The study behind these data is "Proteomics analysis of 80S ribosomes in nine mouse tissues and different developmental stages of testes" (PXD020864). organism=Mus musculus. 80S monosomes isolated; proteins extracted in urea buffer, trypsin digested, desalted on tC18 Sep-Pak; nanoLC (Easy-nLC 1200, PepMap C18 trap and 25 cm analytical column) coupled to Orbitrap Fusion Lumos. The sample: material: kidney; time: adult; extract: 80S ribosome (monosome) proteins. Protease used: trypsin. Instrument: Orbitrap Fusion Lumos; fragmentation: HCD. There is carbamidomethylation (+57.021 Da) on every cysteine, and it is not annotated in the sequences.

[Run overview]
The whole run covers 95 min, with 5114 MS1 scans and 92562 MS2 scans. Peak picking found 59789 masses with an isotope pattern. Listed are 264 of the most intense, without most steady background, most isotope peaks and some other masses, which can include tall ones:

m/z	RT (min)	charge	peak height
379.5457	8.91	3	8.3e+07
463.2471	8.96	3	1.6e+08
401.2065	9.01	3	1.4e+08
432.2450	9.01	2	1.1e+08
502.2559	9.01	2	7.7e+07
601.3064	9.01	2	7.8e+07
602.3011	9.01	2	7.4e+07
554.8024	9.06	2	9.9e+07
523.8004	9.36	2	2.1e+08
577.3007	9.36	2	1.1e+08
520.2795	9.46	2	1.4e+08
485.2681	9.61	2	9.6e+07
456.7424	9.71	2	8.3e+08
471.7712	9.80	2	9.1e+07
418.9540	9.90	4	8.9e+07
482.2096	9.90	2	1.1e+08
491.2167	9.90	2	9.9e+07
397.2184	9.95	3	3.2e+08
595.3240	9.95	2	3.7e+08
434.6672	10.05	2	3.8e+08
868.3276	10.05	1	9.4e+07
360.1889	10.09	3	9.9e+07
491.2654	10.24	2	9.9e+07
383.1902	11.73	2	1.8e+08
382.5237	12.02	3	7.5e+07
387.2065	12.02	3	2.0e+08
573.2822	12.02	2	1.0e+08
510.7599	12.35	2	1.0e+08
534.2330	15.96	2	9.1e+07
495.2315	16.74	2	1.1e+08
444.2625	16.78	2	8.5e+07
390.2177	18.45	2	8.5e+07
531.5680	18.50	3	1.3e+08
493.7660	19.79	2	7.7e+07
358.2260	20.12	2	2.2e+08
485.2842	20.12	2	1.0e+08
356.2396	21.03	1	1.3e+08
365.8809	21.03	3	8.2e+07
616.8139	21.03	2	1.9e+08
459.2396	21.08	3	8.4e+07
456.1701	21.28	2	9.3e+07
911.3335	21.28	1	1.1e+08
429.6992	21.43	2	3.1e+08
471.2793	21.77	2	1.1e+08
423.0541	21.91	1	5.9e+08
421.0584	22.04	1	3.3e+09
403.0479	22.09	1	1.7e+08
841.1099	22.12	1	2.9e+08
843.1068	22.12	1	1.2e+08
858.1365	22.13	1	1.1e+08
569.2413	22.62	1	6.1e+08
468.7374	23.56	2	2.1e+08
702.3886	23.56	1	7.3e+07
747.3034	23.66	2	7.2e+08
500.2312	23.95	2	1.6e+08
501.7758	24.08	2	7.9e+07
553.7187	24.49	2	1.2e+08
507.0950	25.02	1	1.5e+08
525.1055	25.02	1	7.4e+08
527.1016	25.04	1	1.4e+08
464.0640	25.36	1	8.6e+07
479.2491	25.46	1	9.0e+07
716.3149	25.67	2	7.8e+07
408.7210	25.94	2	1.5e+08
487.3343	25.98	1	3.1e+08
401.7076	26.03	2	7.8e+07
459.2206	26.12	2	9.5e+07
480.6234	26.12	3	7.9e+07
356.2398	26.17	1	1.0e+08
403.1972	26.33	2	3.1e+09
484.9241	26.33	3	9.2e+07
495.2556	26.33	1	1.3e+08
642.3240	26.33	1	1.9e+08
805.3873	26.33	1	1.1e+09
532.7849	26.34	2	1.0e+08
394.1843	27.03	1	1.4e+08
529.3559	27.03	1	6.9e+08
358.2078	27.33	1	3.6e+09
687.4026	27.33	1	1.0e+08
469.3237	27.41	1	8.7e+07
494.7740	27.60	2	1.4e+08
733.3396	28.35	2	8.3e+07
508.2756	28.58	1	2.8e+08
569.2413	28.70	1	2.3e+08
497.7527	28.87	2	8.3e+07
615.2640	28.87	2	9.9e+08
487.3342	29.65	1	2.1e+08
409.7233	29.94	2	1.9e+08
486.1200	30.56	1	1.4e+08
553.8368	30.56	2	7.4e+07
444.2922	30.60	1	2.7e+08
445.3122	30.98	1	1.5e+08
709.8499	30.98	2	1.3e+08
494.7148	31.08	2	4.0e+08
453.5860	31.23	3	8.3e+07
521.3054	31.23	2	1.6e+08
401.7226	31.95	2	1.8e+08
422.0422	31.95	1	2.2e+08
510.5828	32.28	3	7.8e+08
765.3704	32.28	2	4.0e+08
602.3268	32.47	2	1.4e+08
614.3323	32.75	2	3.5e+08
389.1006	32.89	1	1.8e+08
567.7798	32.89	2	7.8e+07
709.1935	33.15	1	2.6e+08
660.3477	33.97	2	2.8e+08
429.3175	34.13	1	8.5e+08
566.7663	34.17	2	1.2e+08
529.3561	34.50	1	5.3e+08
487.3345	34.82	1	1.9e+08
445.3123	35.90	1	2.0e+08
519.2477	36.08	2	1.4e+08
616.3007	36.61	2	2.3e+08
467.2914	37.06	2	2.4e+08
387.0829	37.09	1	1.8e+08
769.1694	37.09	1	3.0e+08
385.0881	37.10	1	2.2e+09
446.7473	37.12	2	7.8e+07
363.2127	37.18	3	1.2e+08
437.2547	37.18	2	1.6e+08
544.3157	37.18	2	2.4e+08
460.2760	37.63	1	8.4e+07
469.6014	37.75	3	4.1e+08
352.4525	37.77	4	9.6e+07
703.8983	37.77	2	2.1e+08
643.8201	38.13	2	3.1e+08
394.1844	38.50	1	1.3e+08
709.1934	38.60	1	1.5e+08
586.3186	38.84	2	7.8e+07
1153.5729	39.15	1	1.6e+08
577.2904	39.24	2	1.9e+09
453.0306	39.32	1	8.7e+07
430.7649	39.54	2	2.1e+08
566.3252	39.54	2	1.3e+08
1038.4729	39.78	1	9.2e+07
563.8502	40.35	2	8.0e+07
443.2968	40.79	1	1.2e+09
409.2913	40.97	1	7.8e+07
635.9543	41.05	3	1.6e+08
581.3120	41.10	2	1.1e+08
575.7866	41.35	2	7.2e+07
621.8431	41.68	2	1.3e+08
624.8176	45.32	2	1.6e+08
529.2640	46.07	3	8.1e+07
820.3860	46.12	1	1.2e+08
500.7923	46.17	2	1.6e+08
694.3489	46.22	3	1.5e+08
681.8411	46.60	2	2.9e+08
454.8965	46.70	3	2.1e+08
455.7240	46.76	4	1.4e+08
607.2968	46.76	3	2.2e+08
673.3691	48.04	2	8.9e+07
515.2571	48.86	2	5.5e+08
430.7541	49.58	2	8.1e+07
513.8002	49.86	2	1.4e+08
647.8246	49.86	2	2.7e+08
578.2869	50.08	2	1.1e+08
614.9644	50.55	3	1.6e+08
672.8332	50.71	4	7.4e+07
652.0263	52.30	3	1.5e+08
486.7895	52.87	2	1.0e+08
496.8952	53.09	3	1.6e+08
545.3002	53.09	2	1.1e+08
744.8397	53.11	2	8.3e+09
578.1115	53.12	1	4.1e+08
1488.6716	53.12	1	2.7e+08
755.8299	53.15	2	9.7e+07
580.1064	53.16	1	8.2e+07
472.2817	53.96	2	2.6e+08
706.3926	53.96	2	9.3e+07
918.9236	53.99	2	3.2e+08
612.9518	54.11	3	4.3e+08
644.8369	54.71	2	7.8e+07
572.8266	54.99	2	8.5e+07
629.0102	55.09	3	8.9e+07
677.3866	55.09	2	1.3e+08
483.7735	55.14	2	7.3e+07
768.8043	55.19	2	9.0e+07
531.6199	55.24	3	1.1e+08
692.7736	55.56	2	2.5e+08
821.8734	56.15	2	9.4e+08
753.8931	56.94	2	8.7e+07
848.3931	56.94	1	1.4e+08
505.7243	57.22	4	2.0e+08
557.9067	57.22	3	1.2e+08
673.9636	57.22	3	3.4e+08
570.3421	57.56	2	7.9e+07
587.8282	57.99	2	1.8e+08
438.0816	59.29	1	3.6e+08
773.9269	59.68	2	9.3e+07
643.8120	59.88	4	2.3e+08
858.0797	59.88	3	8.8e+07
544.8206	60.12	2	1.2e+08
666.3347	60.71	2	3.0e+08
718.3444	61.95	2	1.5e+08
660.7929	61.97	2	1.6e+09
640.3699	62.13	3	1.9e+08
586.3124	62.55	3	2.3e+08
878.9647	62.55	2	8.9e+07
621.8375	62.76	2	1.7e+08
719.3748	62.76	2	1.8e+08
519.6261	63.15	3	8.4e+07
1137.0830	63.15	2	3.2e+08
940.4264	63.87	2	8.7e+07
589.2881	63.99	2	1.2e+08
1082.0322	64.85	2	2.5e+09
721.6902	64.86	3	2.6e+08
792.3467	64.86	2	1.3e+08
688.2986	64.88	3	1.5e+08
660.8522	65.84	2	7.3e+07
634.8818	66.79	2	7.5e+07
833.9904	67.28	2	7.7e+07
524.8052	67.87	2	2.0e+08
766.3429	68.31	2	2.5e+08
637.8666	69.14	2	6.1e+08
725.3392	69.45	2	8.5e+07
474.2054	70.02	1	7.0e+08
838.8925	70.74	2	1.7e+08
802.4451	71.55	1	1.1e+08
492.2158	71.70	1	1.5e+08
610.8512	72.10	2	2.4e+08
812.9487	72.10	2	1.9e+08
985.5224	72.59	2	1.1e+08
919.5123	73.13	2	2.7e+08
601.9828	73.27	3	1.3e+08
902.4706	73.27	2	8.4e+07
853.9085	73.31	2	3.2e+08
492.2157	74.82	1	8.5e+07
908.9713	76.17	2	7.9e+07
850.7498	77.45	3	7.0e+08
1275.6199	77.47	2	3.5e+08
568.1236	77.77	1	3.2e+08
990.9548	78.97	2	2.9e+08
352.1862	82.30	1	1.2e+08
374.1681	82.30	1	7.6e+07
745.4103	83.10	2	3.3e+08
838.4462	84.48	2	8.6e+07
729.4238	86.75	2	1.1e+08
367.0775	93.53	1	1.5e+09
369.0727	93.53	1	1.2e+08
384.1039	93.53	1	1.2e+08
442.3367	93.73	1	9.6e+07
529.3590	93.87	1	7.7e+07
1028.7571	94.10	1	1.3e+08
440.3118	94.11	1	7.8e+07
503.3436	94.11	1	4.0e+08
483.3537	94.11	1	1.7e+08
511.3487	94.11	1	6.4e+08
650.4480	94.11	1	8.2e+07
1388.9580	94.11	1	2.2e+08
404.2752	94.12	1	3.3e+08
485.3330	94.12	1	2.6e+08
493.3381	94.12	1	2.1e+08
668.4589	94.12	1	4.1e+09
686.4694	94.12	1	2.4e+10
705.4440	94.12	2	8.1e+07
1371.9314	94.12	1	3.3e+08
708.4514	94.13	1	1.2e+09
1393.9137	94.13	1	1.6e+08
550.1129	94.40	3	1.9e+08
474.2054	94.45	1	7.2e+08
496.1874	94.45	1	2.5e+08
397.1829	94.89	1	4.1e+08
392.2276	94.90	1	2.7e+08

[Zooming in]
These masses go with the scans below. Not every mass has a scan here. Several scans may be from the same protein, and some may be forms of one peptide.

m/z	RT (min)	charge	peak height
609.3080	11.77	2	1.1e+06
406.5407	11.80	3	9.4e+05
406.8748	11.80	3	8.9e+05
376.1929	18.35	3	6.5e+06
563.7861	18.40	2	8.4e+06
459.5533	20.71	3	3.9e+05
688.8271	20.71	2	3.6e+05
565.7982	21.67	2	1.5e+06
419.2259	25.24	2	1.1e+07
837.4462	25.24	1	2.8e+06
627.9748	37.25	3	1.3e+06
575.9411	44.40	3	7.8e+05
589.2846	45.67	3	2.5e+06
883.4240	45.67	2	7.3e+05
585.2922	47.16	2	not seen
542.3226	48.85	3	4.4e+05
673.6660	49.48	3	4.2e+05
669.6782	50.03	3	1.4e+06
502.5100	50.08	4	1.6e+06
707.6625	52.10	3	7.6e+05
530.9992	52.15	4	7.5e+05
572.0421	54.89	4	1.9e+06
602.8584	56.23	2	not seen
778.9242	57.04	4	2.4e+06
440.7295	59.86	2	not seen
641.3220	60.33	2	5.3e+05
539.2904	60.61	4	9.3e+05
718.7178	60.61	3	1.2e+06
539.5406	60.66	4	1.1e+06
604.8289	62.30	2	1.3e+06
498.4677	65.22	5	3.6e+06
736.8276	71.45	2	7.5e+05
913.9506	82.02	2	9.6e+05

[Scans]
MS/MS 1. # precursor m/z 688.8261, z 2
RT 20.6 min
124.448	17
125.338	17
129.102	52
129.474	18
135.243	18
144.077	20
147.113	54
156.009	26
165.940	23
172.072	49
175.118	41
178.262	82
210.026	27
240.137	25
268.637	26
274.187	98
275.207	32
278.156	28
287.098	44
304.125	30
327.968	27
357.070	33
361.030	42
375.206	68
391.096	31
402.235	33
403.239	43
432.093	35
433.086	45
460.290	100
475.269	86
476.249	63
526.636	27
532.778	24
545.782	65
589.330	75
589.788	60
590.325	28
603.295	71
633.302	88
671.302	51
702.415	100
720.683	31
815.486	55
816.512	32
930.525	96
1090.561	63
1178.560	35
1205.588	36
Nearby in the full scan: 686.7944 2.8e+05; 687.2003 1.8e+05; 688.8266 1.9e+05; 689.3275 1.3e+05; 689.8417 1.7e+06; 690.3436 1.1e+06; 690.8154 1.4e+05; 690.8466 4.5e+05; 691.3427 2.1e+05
What each peak is: y1 +K = 147.113; y2 +K = 275.207; y4 +GQ = 460.290; y5 +E = 589.330; y6 +L = 702.415; y8 +DL = 930.525; y9 +C = 1090.561; y9++ = 545.782; y10 +D = 1205.588; y10++ = 603.295; b2 +GN = 172.072; b3 +D = 287.098; y1-H2O = 129.102; a2 = 144.077
Matches:
  GNDCDLLEGQKK: 0.99
From: Protein odr-4 homolog (Odr4, Q4PJX1)

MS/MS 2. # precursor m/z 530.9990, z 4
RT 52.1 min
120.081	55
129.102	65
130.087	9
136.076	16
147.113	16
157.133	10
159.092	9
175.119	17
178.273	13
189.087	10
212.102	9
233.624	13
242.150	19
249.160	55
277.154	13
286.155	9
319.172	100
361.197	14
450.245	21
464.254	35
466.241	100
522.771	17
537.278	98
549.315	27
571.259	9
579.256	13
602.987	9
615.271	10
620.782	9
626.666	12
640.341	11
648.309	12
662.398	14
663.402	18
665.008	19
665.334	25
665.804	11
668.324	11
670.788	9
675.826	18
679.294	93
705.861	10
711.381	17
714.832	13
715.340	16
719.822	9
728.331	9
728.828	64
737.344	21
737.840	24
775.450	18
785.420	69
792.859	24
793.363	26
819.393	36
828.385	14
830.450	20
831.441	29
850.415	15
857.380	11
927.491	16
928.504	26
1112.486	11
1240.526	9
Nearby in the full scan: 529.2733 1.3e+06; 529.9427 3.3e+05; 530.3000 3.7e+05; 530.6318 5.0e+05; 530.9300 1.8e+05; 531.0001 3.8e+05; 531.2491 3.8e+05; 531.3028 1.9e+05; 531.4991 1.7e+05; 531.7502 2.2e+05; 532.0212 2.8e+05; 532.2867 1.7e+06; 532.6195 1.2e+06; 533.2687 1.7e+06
What each peak is: y1 +R = 175.119; y3 +GS = 319.172; y4 +F = 466.241; y4++ = 233.624; y5 +A = 537.278; y6 +Q = 665.334; b7 = 857.380; b9++ +YH = 579.256; b11++ +AE = 679.294; b12++ +V = 728.828; b13++ +Q = 792.859; y6-NH3 = 648.309; b12-H2O++ = 719.822; a2 = 189.087; PN internal = 212.102; immonium F = 120.081; immonium Y = 136.076; immonium W = 159.092; b13++ isotope = 793.363
Matches:
  SEKPNWDYHAEVQAFGSR: 0.90
From: Large ribosomal subunit protein mL44 (Mrpl44, Q9CY73)
Probable second peptide in the scan: AHQLVLPPCDVVIK, charge 3, m/z 530.30; its peaks: y1 = 147.113; b4 = 450.245; b5 = 549.315; b6 = 662.398; y8 = 927.491

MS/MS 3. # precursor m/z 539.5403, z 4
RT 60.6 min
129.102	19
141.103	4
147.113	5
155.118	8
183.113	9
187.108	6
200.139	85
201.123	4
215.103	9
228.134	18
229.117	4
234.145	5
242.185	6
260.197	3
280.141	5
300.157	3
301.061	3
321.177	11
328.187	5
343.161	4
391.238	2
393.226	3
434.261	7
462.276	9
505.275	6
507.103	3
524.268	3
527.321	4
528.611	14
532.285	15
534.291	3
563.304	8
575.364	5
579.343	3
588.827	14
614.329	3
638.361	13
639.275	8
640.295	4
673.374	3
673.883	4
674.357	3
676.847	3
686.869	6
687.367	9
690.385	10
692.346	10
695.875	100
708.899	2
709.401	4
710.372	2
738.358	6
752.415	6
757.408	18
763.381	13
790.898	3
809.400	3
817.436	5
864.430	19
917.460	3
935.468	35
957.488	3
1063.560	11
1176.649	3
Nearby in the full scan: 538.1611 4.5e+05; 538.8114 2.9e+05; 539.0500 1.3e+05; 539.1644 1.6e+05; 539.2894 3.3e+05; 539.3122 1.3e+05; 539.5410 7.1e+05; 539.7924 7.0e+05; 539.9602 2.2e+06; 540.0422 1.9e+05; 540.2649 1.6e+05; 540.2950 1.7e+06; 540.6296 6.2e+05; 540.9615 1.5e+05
What each peak is: y1 +K = 147.113; y2 +I = 260.197; y3 +M = 391.238; y4 +A = 462.276; y5 +I = 575.364; y6 +D = 690.385; y13++ = 673.374; y14++ +A = 708.899; b3 +AAH = 280.141; b4 +L = 393.226; b5 +M = 524.268; b7 +DV = 738.358; b8 +A = 809.400; y1-H2O = 129.102; y2-H2O = 242.185; y11-NH3++ = 579.343; y14++ isotope = 709.401
Matches:
  AAHLMDVAGNKTAALDIAMIK isolated at M+1: 0.90
From: Acyl-CoA dehydrogenase family member 10 (Acad10, Q8K370)

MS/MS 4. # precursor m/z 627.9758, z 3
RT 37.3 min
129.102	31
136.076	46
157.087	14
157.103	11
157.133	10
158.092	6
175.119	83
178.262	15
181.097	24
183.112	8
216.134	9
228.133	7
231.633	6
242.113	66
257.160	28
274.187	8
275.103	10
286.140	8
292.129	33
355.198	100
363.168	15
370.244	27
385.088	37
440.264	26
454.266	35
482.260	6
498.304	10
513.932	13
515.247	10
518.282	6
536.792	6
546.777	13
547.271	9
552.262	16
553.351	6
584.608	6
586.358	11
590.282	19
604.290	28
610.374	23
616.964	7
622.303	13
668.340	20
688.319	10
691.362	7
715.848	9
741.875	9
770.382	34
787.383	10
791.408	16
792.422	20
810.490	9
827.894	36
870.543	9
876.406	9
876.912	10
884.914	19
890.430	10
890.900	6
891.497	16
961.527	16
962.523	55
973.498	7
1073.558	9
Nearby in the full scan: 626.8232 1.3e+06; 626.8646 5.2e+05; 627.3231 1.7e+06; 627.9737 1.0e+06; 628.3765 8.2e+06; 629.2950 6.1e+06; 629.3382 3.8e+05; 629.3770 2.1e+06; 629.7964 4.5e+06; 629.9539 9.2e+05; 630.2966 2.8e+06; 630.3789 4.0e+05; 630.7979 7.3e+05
What each peak is: y1 +R = 175.119; y3++ +MR = 231.633; y6 +VTE = 791.408; y8++ +AT = 482.260; y9++ +E = 546.777; y10++ +D = 604.290; y11++ +K = 668.340; y12++ +F = 741.875; y13++ +G = 770.382; y14++ +D = 827.894; y14+++ = 552.262; y15++ +N = 884.914; y15+++ = 590.282; b2 +LN = 228.133; y1-NH3 = 158.092; y15-NH3++ = 876.406; prec-NH3+++ = 622.303; y15-NH3++ isotope = 876.912
Matches:
  LNDGFKDEATVTEMRR: 0.99
From: Solute carrier family 12 member 3 (Slc12a3, P59158)

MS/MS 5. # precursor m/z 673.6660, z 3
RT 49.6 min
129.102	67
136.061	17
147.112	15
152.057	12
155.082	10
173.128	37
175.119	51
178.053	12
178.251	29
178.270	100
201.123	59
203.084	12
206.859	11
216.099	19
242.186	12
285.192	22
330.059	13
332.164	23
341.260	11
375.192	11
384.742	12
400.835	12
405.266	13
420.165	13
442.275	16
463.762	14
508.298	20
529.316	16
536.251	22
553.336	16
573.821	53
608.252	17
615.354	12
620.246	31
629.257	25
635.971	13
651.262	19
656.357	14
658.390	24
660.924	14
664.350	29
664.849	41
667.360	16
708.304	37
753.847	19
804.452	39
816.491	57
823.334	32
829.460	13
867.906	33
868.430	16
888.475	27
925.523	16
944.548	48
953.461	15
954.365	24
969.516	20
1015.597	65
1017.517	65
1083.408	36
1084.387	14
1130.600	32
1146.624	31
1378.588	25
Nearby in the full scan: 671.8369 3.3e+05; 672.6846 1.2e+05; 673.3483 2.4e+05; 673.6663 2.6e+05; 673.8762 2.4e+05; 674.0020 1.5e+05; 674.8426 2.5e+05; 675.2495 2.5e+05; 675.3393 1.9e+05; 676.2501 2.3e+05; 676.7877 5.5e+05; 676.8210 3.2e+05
What each peak is: y1 +R = 175.119; y4 +EMT = 536.251; y6 +GD = 708.304; y7 +D = 823.334; y8 +M = 954.365; y9 +E = 1083.408; y12 +PVV = 1378.588; y13++ +K = 753.847; y15++ +VE = 867.906; y16++ +K(carb) = 953.461; y16+++ = 635.971; b2 +IK(carb) = 285.192; b11++ = 656.357
Matches:
  IK(carb)VEKPVVEMDGDEMTR: 0.60
  (carb)-IKVEKPVVEMDGDEMTR: 0.30
From: Isocitrate dehydrogenase [NADP], mitochondrial (Idh2, P54071)

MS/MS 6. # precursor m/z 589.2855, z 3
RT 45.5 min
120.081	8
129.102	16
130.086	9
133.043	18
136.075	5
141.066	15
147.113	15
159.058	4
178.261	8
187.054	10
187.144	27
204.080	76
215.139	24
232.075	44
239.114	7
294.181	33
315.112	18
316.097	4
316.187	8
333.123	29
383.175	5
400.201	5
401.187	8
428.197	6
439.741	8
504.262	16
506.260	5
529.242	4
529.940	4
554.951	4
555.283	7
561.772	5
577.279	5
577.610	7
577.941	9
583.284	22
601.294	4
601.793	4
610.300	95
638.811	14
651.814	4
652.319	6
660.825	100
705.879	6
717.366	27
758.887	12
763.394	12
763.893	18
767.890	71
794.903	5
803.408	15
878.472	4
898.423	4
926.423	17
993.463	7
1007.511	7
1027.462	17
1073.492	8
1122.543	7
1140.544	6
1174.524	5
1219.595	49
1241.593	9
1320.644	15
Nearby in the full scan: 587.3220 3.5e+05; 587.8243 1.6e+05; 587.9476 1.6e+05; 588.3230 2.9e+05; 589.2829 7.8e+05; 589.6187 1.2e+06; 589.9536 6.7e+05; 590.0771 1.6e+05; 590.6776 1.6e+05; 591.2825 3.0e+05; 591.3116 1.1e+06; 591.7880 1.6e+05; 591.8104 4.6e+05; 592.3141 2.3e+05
What each peak is: y1 +K = 147.113; y2 +F = 294.181; y7 = 878.472; y7++ = 439.741; y8 +E = 1007.511; y8++ = 504.262; y9 +D = 1122.543; y9++ = 561.772; y10 +P = 1219.595; y10++ = 610.300; y11 +T = 1320.644; y11++ = 660.825; y12++ +I = 717.366; y13++ +T = 767.890; y14++ +A = 803.408; b2 +CA = 232.075; b3 +T = 333.123; y1-H2O = 129.102; y1-NH3 = 130.086; y10-H2O++ = 601.294; y10-NH3++ = 601.793; y11-H2O++ = 651.814; y13-H2O++ = 758.887; y14-NH3++ = 794.903; b3-H2O = 315.112; b4-H2O = 428.197; b5-H2O = 529.242; a1 = 133.043; a2 = 204.080; prec-H2O+++ = 583.284; TI-CO internal = 187.144; TI internal = 215.139; TIT internal = 316.187; immonium F = 120.081; y11-H2O++ isotope = 652.319
Matches:
  CATITPDEARVEEFK: 0.99
From: Isocitrate dehydrogenase [NADP], mitochondrial (Idh2, P54071)

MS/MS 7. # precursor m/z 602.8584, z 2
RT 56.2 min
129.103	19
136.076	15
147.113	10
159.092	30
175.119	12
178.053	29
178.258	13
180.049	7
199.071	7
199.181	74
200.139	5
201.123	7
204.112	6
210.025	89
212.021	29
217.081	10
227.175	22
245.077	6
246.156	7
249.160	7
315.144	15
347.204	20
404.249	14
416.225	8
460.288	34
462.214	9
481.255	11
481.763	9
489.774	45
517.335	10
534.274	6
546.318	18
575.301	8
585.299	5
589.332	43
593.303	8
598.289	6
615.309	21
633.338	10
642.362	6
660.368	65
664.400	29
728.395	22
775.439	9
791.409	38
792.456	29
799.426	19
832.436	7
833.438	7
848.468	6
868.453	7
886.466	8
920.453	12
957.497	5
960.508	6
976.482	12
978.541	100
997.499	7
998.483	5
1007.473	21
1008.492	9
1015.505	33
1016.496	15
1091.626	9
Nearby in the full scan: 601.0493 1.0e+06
What each peak is: y1 +K = 147.113; y3 +KE = 404.249; y4 +I = 517.335; y5 +F = 664.400; y6 +Q = 792.456; y7 +W = 978.541; y7++ = 489.774; y8 +I = 1091.626; y8++ = 546.318; b2 +II = 227.175; y1-H2O = 129.103; y6-NH3 = 775.439; a2 = 199.181; WQF internal = 462.214; IWQF internal = 575.301; immonium W = 159.092
Matches:
  IIWQFIKEK: 0.99
From: Isocitrate dehydrogenase [NADP], mitochondrial (Idh2, P54071)

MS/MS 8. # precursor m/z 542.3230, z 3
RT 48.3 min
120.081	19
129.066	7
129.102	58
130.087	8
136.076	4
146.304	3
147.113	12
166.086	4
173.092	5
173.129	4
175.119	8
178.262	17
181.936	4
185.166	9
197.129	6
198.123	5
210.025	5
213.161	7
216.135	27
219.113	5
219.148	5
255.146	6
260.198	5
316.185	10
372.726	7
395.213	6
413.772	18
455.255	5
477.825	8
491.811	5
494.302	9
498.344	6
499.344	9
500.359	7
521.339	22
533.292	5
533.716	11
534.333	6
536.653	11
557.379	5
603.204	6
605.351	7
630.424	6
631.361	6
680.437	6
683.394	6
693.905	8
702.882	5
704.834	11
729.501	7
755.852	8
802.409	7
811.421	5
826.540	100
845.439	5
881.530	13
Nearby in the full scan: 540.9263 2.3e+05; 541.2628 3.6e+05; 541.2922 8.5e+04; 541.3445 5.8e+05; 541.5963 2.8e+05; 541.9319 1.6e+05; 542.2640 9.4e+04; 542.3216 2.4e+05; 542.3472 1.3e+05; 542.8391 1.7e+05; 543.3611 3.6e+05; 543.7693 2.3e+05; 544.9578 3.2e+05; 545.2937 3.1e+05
What each peak is: y1 +K = 147.113; y2 +L = 260.198; y4 +SF = 494.302; y5 +H = 631.361; y5++ = 316.185; y6++ +L = 372.726; b8 = 881.530; b12++ = 683.394; y1-H2O = 129.102; y1-NH3 = 130.087; prec-NH3+++ = 536.653; immonium F = 120.081
Matches:
  KVRPTLADLHSFLK: 0.90
From: Solute carrier family 12 member 3 (Slc12a3, P59158)

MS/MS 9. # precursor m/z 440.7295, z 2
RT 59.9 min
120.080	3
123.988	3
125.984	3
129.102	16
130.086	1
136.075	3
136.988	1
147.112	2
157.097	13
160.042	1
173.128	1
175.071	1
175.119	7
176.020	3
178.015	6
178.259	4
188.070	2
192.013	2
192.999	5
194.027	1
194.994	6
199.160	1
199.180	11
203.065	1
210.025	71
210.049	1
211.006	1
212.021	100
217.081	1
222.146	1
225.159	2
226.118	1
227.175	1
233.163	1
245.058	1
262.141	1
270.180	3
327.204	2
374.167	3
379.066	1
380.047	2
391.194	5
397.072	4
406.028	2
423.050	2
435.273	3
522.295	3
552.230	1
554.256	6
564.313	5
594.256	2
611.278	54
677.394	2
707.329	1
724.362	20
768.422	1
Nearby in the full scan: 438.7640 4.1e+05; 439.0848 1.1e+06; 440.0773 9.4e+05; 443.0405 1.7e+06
What each peak is: y1 +R = 175.119; y3 +SE = 391.194; y4 +Y = 554.256; y5 +G = 611.278; y6 +I = 724.362; b1 +(carb)-L = 157.097; b2 +I = 270.180; b3 +G = 327.204; y3-NH3 = 374.167; y5-NH3 = 594.256; y6-NH3 = 707.329; a1 = 129.102; immonium Y = 136.075
Matches:
  (carb)-LIGYSER: 0.85
From: Acyl-CoA dehydrogenase family member 10 (Acad10, Q8K370)

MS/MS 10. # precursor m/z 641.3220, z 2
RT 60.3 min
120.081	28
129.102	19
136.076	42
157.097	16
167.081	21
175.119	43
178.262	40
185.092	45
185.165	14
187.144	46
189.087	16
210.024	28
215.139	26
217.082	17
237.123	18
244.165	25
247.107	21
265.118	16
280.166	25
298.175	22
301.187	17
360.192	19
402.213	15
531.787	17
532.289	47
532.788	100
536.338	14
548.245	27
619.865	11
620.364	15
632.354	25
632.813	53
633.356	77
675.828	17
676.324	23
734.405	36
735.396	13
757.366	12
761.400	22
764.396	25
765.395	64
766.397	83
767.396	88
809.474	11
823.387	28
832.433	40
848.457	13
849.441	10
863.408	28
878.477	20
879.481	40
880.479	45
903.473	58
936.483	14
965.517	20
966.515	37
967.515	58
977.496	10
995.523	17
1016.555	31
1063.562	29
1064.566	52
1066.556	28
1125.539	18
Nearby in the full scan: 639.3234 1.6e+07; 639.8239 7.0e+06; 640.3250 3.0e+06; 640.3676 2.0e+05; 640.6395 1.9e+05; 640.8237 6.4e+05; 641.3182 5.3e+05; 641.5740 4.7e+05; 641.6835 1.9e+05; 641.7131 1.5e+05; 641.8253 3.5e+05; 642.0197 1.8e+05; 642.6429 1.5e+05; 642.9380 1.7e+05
What each peak is: y1 +R = 175.119; y6 = 734.405; y9 +FED = 1125.539; b4 = 548.245; b7 +MIA = 863.408; y3-NH3 = 402.213; prec-NH3++ = 632.813; immonium F = 120.081
Matches:
  RFEDMIAPFR: 0.90
From: Solute carrier family 12 member 3 (Slc12a3, P59158)

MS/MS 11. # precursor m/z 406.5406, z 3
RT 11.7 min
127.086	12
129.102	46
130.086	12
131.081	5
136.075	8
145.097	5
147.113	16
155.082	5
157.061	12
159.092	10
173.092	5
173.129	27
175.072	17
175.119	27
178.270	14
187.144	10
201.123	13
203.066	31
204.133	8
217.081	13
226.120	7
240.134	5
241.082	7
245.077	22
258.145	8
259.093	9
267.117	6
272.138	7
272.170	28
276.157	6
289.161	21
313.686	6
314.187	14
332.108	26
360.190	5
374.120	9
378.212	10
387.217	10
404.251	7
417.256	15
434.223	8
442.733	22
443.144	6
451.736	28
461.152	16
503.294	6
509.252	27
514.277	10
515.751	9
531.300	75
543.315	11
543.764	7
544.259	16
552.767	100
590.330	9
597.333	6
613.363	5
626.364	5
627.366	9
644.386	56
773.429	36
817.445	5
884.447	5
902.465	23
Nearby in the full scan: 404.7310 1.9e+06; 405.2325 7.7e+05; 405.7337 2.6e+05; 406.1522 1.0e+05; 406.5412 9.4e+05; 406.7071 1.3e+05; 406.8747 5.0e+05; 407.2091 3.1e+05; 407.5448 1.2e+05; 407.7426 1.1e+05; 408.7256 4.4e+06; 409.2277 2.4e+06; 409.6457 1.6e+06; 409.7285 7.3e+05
What each peak is: y1 +R = 175.119; y2 +N = 289.161; y3 +K = 417.256; y4 +N = 531.300; y5 +I = 644.386; y6 +E = 773.429; y6++ = 387.217; y7 +E = 902.465; y7++ = 451.736; y8++ +D = 509.252; y9++ +S = 552.767; b2 +IS = 201.123; y2-NH3 = 272.138; y4-NH3 = 514.277; y6-H2O++ = 378.212; y7-H2O++ = 442.733; y9-H2O++ = 543.764; y9-NH3++ = 544.259; a2 = 173.129; SD-CO internal = 175.072; SD internal = 203.066; DE-CO internal = 217.081; EE-H2O internal = 241.082; DE internal = 245.077; EE internal = 259.093; SDE internal = 332.108; DEE internal = 374.120; SDEE internal = 461.152
Matches:
  ISDEEINKNR: 0.99
From: Solute carrier family 12 member 3 (Slc12a3, P59158)

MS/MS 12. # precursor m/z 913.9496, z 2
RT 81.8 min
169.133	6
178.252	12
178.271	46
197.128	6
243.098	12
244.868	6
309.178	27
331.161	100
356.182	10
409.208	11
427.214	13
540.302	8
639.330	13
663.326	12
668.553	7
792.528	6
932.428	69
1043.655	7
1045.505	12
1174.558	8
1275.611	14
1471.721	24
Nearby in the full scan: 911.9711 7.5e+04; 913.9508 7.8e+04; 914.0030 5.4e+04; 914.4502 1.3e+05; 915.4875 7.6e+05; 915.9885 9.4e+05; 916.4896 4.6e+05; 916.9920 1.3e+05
What each peak is: y6 = 663.326; y9 +PGD = 932.428; y10 +L = 1045.505; y11 +E = 1174.558; y12 +T = 1275.611; y14 +PV = 1471.721; b2 +(ac)-AE = 243.098; b3 +L = 356.182; PVTEL internal = 540.302
Matches:
  (ac)-AELPVTELPGDALCSGR: 0.90
From: Solute carrier family 12 member 3 (Slc12a3, P59158)

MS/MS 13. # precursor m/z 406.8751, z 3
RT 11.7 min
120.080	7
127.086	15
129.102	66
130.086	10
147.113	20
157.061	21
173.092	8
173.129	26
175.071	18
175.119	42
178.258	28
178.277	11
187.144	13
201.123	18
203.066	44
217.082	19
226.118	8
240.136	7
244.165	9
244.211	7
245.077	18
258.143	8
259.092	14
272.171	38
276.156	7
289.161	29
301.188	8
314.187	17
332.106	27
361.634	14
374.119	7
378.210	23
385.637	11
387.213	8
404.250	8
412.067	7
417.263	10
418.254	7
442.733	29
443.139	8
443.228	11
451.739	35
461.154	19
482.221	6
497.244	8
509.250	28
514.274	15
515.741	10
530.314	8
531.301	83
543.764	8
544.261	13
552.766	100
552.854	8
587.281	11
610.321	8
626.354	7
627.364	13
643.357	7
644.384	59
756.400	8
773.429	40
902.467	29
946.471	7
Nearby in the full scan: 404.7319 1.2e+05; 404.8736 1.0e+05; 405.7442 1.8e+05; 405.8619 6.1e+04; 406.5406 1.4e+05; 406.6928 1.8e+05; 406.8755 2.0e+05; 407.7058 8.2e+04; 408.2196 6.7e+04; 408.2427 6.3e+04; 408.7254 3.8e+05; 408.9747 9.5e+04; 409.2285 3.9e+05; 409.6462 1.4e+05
What each peak is: y1 +R = 175.119; y2 +N = 289.161; y3 +K = 417.263; y4 +N = 531.301; y5 +I = 644.384; y6 +E = 773.429; y6++ = 387.213; y7 +E = 902.467; y7++ = 451.739; y8++ +D = 509.250; y9++ +S = 552.766; b2 +IS = 201.123; y4-NH3 = 514.274; y5-NH3 = 627.364; y5-NH3++ = 314.187; y6-NH3 = 756.400; y6-H2O++ = 378.210; y7-H2O++ = 442.733; y7-NH3++ = 443.228; y9-H2O++ = 543.764; y9-NH3++ = 544.261; a2 = 173.129; SD-CO internal = 175.071; SD internal = 203.066; DE-CO internal = 217.082; DE internal = 245.077; EE internal = 259.092; SDE internal = 332.106; DEE internal = 374.119; SDEE internal = 461.154
Matches:
  ISDEEINKNR isolated at M+1: 0.99
From: Solute carrier family 12 member 3 (Slc12a3, P59158)

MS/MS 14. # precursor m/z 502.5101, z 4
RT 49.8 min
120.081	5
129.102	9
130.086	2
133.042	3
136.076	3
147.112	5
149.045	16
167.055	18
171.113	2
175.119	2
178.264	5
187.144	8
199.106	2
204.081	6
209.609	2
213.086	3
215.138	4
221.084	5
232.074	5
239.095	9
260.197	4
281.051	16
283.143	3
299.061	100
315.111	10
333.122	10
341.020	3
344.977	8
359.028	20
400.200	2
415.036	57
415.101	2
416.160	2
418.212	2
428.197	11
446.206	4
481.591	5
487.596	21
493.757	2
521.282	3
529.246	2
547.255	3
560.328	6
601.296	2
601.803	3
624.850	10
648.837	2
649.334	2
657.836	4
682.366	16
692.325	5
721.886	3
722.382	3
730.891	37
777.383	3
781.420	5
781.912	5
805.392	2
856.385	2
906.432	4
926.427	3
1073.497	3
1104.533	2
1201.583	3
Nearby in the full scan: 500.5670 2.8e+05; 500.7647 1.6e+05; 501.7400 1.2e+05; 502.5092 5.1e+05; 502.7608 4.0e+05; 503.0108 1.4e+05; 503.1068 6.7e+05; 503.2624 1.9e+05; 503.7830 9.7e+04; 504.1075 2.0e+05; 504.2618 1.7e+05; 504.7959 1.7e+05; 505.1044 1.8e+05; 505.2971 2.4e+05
Relative to scan 6, this peptide measures about 241.18 Da heavier. The peaks in common include scan 6's b2, b3 and y1. Moved by the same mass, divided by the ion's charge: that scan's y7++ to 560.328 (y9++ here), y8++ to 624.850 (y10++ here), y9++ to 682.366 (y11++ here), y10++ to 730.891 (y12++ here), y11++ to 781.420 (y13++ here).
What each peak is: y1 +K = 147.112; y2 +L = 260.197; y9++ = 560.328; y10++ +E = 624.850; y11++ +D = 682.366; y12++ +P = 730.891; y12+++ = 487.596; y13++ +T = 781.420; y13+++ = 521.282; b2 +CA = 232.074; b3 +T = 333.122; b4 +I = 446.206; b5 +T = 547.255; y1-H2O = 129.102; y1-NH3 = 130.086; y12-H2O++ = 721.886; y12-NH3++ = 722.382; b3-H2O = 315.111; b4-H2O = 428.197; b5-H2O = 529.246; a1 = 133.042; a2 = 204.081; a4 = 418.212; immonium F = 120.081
Matches:
  CATITPDEARVEEFKLK: 0.99
From: Isocitrate dehydrogenase [NADP], mitochondrial (Idh2, P54071)

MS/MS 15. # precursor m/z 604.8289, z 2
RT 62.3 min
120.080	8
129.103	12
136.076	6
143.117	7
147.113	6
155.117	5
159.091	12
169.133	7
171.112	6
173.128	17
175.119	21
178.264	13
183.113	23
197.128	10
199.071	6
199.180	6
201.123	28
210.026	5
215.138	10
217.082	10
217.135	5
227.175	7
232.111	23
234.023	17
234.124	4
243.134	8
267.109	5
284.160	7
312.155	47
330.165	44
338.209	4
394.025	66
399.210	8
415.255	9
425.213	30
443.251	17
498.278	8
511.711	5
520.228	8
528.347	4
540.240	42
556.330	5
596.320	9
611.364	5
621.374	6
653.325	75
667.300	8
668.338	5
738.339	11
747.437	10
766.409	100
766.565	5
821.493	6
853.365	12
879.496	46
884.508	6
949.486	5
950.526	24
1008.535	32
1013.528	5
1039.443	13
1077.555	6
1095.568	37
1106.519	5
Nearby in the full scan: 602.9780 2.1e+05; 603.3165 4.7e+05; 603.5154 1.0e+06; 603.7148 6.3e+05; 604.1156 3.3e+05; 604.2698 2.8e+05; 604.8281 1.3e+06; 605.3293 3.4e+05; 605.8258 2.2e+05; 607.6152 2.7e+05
What each peak is: y1 +R = 175.119; y3 +YS = 425.213; y4 +D = 540.240; y5 +L = 653.325; y6 +L = 766.409; y7 +I = 879.496; y8 +E = 1008.535; y9 +S = 1095.568; b2 +LS = 201.123; b3 +E = 330.165; b4 +I = 443.251; b5 +L = 556.330; y9-H2O = 1077.555; b2-H2O = 183.113; b3-H2O = 312.155; a2 = 173.128; a4 = 415.255; prec-NH3++ = 596.320; SE-H2O internal = 199.071; IL-CO internal = 199.180; EI-CO internal = 215.138; SE internal = 217.082; IL internal = 227.175; EI internal = 243.134; immonium Y = 136.076
Matches:
  LSEILLDYSR: 0.99
From: Solute carrier family 12 member 3 (Slc12a3, P59158)

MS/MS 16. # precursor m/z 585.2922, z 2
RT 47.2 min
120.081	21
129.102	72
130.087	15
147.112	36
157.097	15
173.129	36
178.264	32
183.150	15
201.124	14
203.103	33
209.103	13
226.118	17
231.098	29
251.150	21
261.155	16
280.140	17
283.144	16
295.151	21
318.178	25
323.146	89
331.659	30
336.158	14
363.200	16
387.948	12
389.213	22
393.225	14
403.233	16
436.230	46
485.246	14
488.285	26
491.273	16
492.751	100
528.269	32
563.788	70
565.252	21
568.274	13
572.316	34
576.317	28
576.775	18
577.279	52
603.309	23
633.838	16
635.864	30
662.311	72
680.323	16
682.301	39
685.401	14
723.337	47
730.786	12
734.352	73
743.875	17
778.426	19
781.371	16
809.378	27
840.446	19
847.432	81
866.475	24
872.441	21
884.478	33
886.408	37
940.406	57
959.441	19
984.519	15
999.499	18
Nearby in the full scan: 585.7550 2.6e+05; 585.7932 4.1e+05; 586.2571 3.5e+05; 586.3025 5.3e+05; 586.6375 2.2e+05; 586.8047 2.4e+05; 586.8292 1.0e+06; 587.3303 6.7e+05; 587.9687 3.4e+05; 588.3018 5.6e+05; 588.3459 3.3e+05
What each peak is: y1 +K = 147.112; y2 +N = 261.155; y3 +G = 318.178; y4 +A = 389.213; y5 +V = 488.285; y6 +D = 603.309; y7 +M = 734.352; y8 +L = 847.432; y9++ +H = 492.751; y10++ +A = 528.269; b3 +(carb)-AAH = 323.146; b4 +L = 436.230; b6 +MD = 682.301; b7 +V = 781.371; y1-H2O = 129.102; y1-NH3 = 130.087; a3 = 295.151; prec-NH3++ = 576.775
Matches:
  (carb)-AAHLMDVAGNK: 0.90
From: Acyl-CoA dehydrogenase family member 10 (Acad10, Q8K370)

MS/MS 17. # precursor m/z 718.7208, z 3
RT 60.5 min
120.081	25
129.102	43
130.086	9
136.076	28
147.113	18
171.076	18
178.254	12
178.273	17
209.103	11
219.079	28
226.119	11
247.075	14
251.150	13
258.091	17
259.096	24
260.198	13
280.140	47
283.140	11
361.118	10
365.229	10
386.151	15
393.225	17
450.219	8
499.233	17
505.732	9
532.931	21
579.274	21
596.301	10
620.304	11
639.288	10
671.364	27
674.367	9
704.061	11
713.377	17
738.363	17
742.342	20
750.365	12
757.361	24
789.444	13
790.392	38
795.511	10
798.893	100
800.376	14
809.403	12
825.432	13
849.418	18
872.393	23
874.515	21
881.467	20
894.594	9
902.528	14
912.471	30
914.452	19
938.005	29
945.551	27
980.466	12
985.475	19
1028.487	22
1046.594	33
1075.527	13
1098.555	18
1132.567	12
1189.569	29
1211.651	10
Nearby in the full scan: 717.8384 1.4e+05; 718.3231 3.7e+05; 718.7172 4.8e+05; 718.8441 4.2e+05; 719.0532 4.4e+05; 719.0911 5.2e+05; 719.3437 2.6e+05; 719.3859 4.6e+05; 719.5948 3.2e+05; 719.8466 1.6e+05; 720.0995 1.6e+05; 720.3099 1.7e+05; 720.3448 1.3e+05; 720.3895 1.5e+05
What each peak is: y1 +K = 147.113; y2 +I = 260.198; y8 = 874.515; y9 +A = 945.551; y10 +T = 1046.594; y17++ = 881.467; y18++ +L = 938.005; y19+++ +H = 671.364; b3 +AAH = 280.140; b4 +L = 393.225; b6 +MD = 639.288; b7 +V = 738.363; b8 +A = 809.403; b10 +GN = 980.466; b16++ = 790.392; y1-H2O = 129.102; y1-NH3 = 130.086; b12-H2O++ = 596.301; a4 = 365.229
Matches:
  AAHLMDVAGNKTAALDIAMIK: 0.99
From: Acyl-CoA dehydrogenase family member 10 (Acad10, Q8K370)
Probable second peptide in the scan: DMGGYSTTTDFIK, charge 2, m/z 718.32; its peaks: b2 = 247.075; b4 = 361.118; y7 = 825.432; y8 = 912.471; y9 = 1075.527; y11 = 1189.569

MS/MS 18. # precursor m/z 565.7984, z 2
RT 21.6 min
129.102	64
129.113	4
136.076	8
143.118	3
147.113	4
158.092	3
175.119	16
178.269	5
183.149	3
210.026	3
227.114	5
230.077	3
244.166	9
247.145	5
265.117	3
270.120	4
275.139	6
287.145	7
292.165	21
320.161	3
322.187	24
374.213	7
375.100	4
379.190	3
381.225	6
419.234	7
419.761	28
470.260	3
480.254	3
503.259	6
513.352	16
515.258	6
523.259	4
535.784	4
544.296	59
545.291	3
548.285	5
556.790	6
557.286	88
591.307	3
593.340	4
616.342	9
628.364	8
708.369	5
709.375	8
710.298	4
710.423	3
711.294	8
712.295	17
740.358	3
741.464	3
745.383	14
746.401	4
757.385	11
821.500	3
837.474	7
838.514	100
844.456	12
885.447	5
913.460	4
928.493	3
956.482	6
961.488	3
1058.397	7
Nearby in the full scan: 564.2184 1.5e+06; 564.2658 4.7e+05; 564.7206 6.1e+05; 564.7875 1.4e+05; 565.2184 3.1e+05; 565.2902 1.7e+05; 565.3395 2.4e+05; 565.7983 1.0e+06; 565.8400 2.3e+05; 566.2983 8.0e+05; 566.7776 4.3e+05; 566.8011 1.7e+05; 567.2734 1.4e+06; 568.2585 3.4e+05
What each peak is: y1 +R = 175.119; y3 +QA = 374.213; y4 +E = 503.259; y5 +I = 616.342; y6 +E = 745.383; y7 +V = 844.456; b2 +(carb)-SR = 287.145; b4 +VE = 515.258; b6 +IE = 757.385; b6++ = 379.190; b7 +Q = 885.447; b8 +A = 956.482; y1-NH3 = 158.092; b2-NH3 = 270.120; b6-NH3 = 740.358; prec-H2O++ = 556.790; prec-NH3++ = 557.286; immonium R = 129.113
Matches:
  (carb)-SRVEIEQAR: 0.65
From: Acyl-CoA dehydrogenase family member 10 (Acad10, Q8K370), if the peptide is right

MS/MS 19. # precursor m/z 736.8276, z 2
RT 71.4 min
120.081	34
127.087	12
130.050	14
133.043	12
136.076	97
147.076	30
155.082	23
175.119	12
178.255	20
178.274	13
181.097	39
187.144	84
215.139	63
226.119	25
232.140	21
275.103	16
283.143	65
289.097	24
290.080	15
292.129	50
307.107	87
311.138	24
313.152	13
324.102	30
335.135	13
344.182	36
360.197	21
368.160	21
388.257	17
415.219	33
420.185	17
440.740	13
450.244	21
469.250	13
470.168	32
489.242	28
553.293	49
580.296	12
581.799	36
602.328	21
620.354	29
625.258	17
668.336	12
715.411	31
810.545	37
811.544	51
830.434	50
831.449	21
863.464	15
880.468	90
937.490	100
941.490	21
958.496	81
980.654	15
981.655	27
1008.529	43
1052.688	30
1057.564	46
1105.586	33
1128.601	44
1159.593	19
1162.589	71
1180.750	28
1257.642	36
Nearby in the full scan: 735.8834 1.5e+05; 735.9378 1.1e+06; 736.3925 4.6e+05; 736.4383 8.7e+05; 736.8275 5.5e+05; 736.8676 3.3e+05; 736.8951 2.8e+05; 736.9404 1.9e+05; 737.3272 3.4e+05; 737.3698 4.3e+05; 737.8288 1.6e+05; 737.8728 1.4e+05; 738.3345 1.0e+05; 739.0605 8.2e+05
What each peak is: y1 +Q = 147.076; y2 +C = 307.107; y3 +Y = 470.168; y1-NH3 = 130.050; y2-H2O = 289.097; y2-NH3 = 290.080; b6-NH3 = 625.258; immonium F = 120.081; immonium C(cam) = 133.043; immonium Y = 136.076
Matches:
  GNQENVLTFYCQ: 0.90
From: Solute carrier family 12 member 3 (Slc12a3, P59158)
Probable second peptide in the scan: TLEAVQDLLEQGR, charge 2, m/z 736.39; its peaks: y1 = 175.119; b2 = 215.139; y2 = 232.140; b3 = 344.182; y3 = 360.197; b4 = 415.219; y4 = 489.242; y5 = 602.328; y6 = 715.411; y7 = 830.434; y8 = 958.496; y9 = 1057.564; y10 = 1128.601; y11 = 1257.642

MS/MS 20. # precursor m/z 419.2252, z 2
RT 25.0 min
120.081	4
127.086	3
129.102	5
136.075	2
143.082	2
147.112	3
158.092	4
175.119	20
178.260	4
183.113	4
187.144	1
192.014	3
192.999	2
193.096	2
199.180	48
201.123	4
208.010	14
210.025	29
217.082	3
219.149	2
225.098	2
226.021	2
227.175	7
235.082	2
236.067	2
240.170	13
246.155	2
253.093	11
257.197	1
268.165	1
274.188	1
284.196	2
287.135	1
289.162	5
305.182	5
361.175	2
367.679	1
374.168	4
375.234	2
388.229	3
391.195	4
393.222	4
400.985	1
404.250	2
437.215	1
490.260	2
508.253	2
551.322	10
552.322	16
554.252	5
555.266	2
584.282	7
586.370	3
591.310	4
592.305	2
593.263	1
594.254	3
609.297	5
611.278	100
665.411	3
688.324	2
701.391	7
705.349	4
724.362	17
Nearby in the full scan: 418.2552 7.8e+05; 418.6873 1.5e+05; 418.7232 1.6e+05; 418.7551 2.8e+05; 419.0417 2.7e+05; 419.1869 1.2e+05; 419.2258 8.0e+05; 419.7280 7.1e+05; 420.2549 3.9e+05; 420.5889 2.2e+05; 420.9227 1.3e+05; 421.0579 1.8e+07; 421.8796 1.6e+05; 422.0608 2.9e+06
Against scan 9, the neutral mass is about 43.01 Da lighter. Shared peaks include scan 9's y1, y3, y4, y5 and y6. Moved by the same mass: scan 9's b2 to 227.175, b3 to 284.196.
What each peak is: y1 +R = 175.119; y3 +SE = 391.195; y4 +Y = 554.252; y5 +G = 611.278; y6 +I = 724.362; b2 +LI = 227.175; b3 +G = 284.196; y1-NH3 = 158.092; y2-NH3 = 287.135; y3-NH3 = 374.168; y5-H2O = 593.263; y5-NH3 = 594.254; a2 = 199.180; SE internal = 217.082; immonium Y = 136.075
Matches:
  LIGYSER: 0.99
From: Acyl-CoA dehydrogenase family member 10 (Acad10, Q8K370)

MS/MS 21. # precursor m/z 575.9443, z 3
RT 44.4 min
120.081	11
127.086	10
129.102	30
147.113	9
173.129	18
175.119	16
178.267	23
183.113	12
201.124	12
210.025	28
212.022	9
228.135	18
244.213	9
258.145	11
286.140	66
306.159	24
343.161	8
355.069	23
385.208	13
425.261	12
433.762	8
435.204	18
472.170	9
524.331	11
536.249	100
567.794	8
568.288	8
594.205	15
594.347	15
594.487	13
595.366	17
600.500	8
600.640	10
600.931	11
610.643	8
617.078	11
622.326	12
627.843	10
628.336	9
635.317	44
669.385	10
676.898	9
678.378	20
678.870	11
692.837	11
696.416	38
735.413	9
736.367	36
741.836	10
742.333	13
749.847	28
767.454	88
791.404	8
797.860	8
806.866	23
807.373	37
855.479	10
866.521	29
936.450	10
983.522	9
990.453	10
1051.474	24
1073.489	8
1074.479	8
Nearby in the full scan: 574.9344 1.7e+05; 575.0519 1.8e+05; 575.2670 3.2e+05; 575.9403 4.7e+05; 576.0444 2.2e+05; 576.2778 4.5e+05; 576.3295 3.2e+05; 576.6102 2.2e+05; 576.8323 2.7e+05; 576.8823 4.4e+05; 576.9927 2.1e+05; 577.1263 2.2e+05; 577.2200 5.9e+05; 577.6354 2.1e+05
Compared with scan 4, this peptide measures about 156.09 Da lighter. The peaks in common include that scan's b2 and y1. Shifted by that mass, divided by the ion's charge: that scan's y6 to 635.317 (y5 here), y14++ to 749.847 (y13++ here), y15++ to 806.866 (y14++ here).
What each peak is: y1 +R = 175.119; y2 +M = 306.159; y3 +E = 435.204; y4 +T = 536.249; y5 +V = 635.317; y6 +T = 736.367; y8 +EA = 936.450; y9 +D = 1051.474; y13++ = 749.847; y14++ +N = 806.866; b2 +LN = 228.135; b3 +D = 343.161; b9 = 990.453; y14-H2O++ = 797.860; b10-H2O = 1073.489; b10-NH3 = 1074.479; immonium F = 120.081; y14++ isotope = 807.373
Matches:
  LNDGFKDEATVTEMR: 0.90
From: Solute carrier family 12 member 3 (Slc12a3, P59158)
Probable second peptide in the scan: DGLVATAVLHR, charge 2, m/z 576.33; its peaks: b3 = 286.140; b4 = 385.208; y3 = 425.261; y4 = 524.331; y5 = 595.366; y6 = 696.416; y7 = 767.454; y8 = 866.521

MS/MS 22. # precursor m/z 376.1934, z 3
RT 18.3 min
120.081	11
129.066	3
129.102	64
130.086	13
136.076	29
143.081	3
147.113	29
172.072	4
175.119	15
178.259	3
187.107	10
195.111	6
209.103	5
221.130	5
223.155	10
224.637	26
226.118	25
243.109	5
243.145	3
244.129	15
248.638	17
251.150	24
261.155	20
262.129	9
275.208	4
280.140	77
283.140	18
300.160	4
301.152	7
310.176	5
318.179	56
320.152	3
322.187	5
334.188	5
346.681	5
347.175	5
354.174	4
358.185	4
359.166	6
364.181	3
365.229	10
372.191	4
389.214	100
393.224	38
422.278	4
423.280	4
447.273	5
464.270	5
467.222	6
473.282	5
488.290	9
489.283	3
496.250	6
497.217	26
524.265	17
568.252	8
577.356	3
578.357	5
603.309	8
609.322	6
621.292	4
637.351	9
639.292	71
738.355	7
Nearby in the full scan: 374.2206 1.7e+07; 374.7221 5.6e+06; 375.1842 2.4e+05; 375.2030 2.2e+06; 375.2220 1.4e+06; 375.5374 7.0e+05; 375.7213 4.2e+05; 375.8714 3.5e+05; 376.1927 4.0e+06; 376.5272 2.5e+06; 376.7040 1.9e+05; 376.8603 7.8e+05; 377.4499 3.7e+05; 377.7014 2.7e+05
Relative to scan 16, the neutral mass is about 43.01 Da lighter. Shared peaks include scan 16's y1, y2, y3, y4 and y6. Moved by the same mass: that scan's b3 to 280.140, b4 to 393.224, b6 to 639.292, b7 to 738.355.
What each peak is: y1 +K = 147.113; y2 +N = 261.155; y3 +G = 318.179; y4 +A = 389.214; y4++ = 195.111; y6 +DV = 603.309; b2 +AA = 143.081; b3 +H = 280.140; b4 +L = 393.224; b5 +M = 524.265; b6 +D = 639.292; b6++ = 320.152; b7 +V = 738.355; y1-H2O = 129.102; y1-NH3 = 130.086; y2-H2O = 243.145; y2-NH3 = 244.129; y3-NH3 = 301.152; y4-NH3 = 372.191; y7-NH3++ = 359.166; b3-H2O = 262.129; a4 = 365.229; AG internal = 129.066; GN internal = 172.072; AH internal = 209.103; HL-CO internal = 223.155; AGN internal = 243.109; HL internal = 251.150; AHL internal = 322.187; HLMD internal = 497.217
Matches:
  AAHLMDVAGNK: 0.99
From: Acyl-CoA dehydrogenase family member 10 (Acad10, Q8K370)

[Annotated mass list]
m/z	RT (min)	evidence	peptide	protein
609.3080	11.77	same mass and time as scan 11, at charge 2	ISDEEINKNR	Slc12a3
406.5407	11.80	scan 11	ISDEEINKNR	Slc12a3
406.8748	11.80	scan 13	ISDEEINKNR isolated at M+1	Slc12a3
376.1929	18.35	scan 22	AAHLMDVAGNK	Acad10
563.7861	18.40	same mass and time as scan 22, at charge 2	AAHLMDVAGNK	Acad10
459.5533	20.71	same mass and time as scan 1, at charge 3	GNDCDLLEGQKK	Odr4
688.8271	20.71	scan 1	GNDCDLLEGQKK	Odr4
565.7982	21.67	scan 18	(carb)-SRVEIEQAR (uncertain)	Acad10, if the peptide is right
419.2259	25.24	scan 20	LIGYSER	Acad10
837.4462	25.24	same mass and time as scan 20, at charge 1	LIGYSER	Acad10
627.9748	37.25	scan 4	LNDGFKDEATVTEMRR	Slc12a3
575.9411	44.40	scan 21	LNDGFKDEATVTEMR	Slc12a3
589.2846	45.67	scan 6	CATITPDEARVEEFK	Idh2
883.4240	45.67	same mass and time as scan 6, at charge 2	CATITPDEARVEEFK	Idh2
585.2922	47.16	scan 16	(carb)-AAHLMDVAGNK	Acad10
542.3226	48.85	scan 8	KVRPTLADLHSFLK	Slc12a3
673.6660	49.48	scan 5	IK(carb)VEKPVVEMDGDEMTR (site uncertain)	Idh2
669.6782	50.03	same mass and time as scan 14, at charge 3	CATITPDEARVEEFKLK	Idh2
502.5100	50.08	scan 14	CATITPDEARVEEFKLK	Idh2
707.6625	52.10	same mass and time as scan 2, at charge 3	SEKPNWDYHAEVQAFGSR	Mrpl44
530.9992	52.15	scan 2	SEKPNWDYHAEVQAFGSR	Mrpl44
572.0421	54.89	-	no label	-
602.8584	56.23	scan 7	IIWQFIKEK	Idh2
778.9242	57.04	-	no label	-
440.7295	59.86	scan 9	(carb)-LIGYSER	Acad10
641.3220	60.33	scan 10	RFEDMIAPFR	Slc12a3
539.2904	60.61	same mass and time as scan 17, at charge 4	AAHLMDVAGNKTAALDIAMIK	Acad10
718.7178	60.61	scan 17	AAHLMDVAGNKTAALDIAMIK	Acad10
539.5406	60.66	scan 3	AAHLMDVAGNKTAALDIAMIK isolated at M+1	Acad10
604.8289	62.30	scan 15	LSEILLDYSR	Slc12a3
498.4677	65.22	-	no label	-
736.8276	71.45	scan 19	GNQENVLTFYCQ	Slc12a3
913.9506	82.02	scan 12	(ac)-AELPVTELPGDALCSGR	Slc12a3

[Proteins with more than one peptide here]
- Scans 3, 9, 16, 17, 20 and 22: 3 peptides of Acyl-CoA dehydrogenase family member 10 (Acad10, Q8K370). These scans cover residues 925-931 and 977-997 of its 1069 residues. Scan 18 may belong here too.
- Scans 4, 8, 10, 11, 12, 13, 15, 19 and 21: 8 peptides of Solute carrier family 12 member 3 (Slc12a3, P59158). These scans cover residues 2-18, 79-92, 891-916, 922-931, 940-949 and 991-1002 of its 1002 residues.
- Scans 5, 6, 7 and 14: 4 peptides of Isocitrate dehydrogenase [NADP], mitochondrial (Idh2, P54071). These scans cover residues 44-69 and 113-129 of its 452 residues.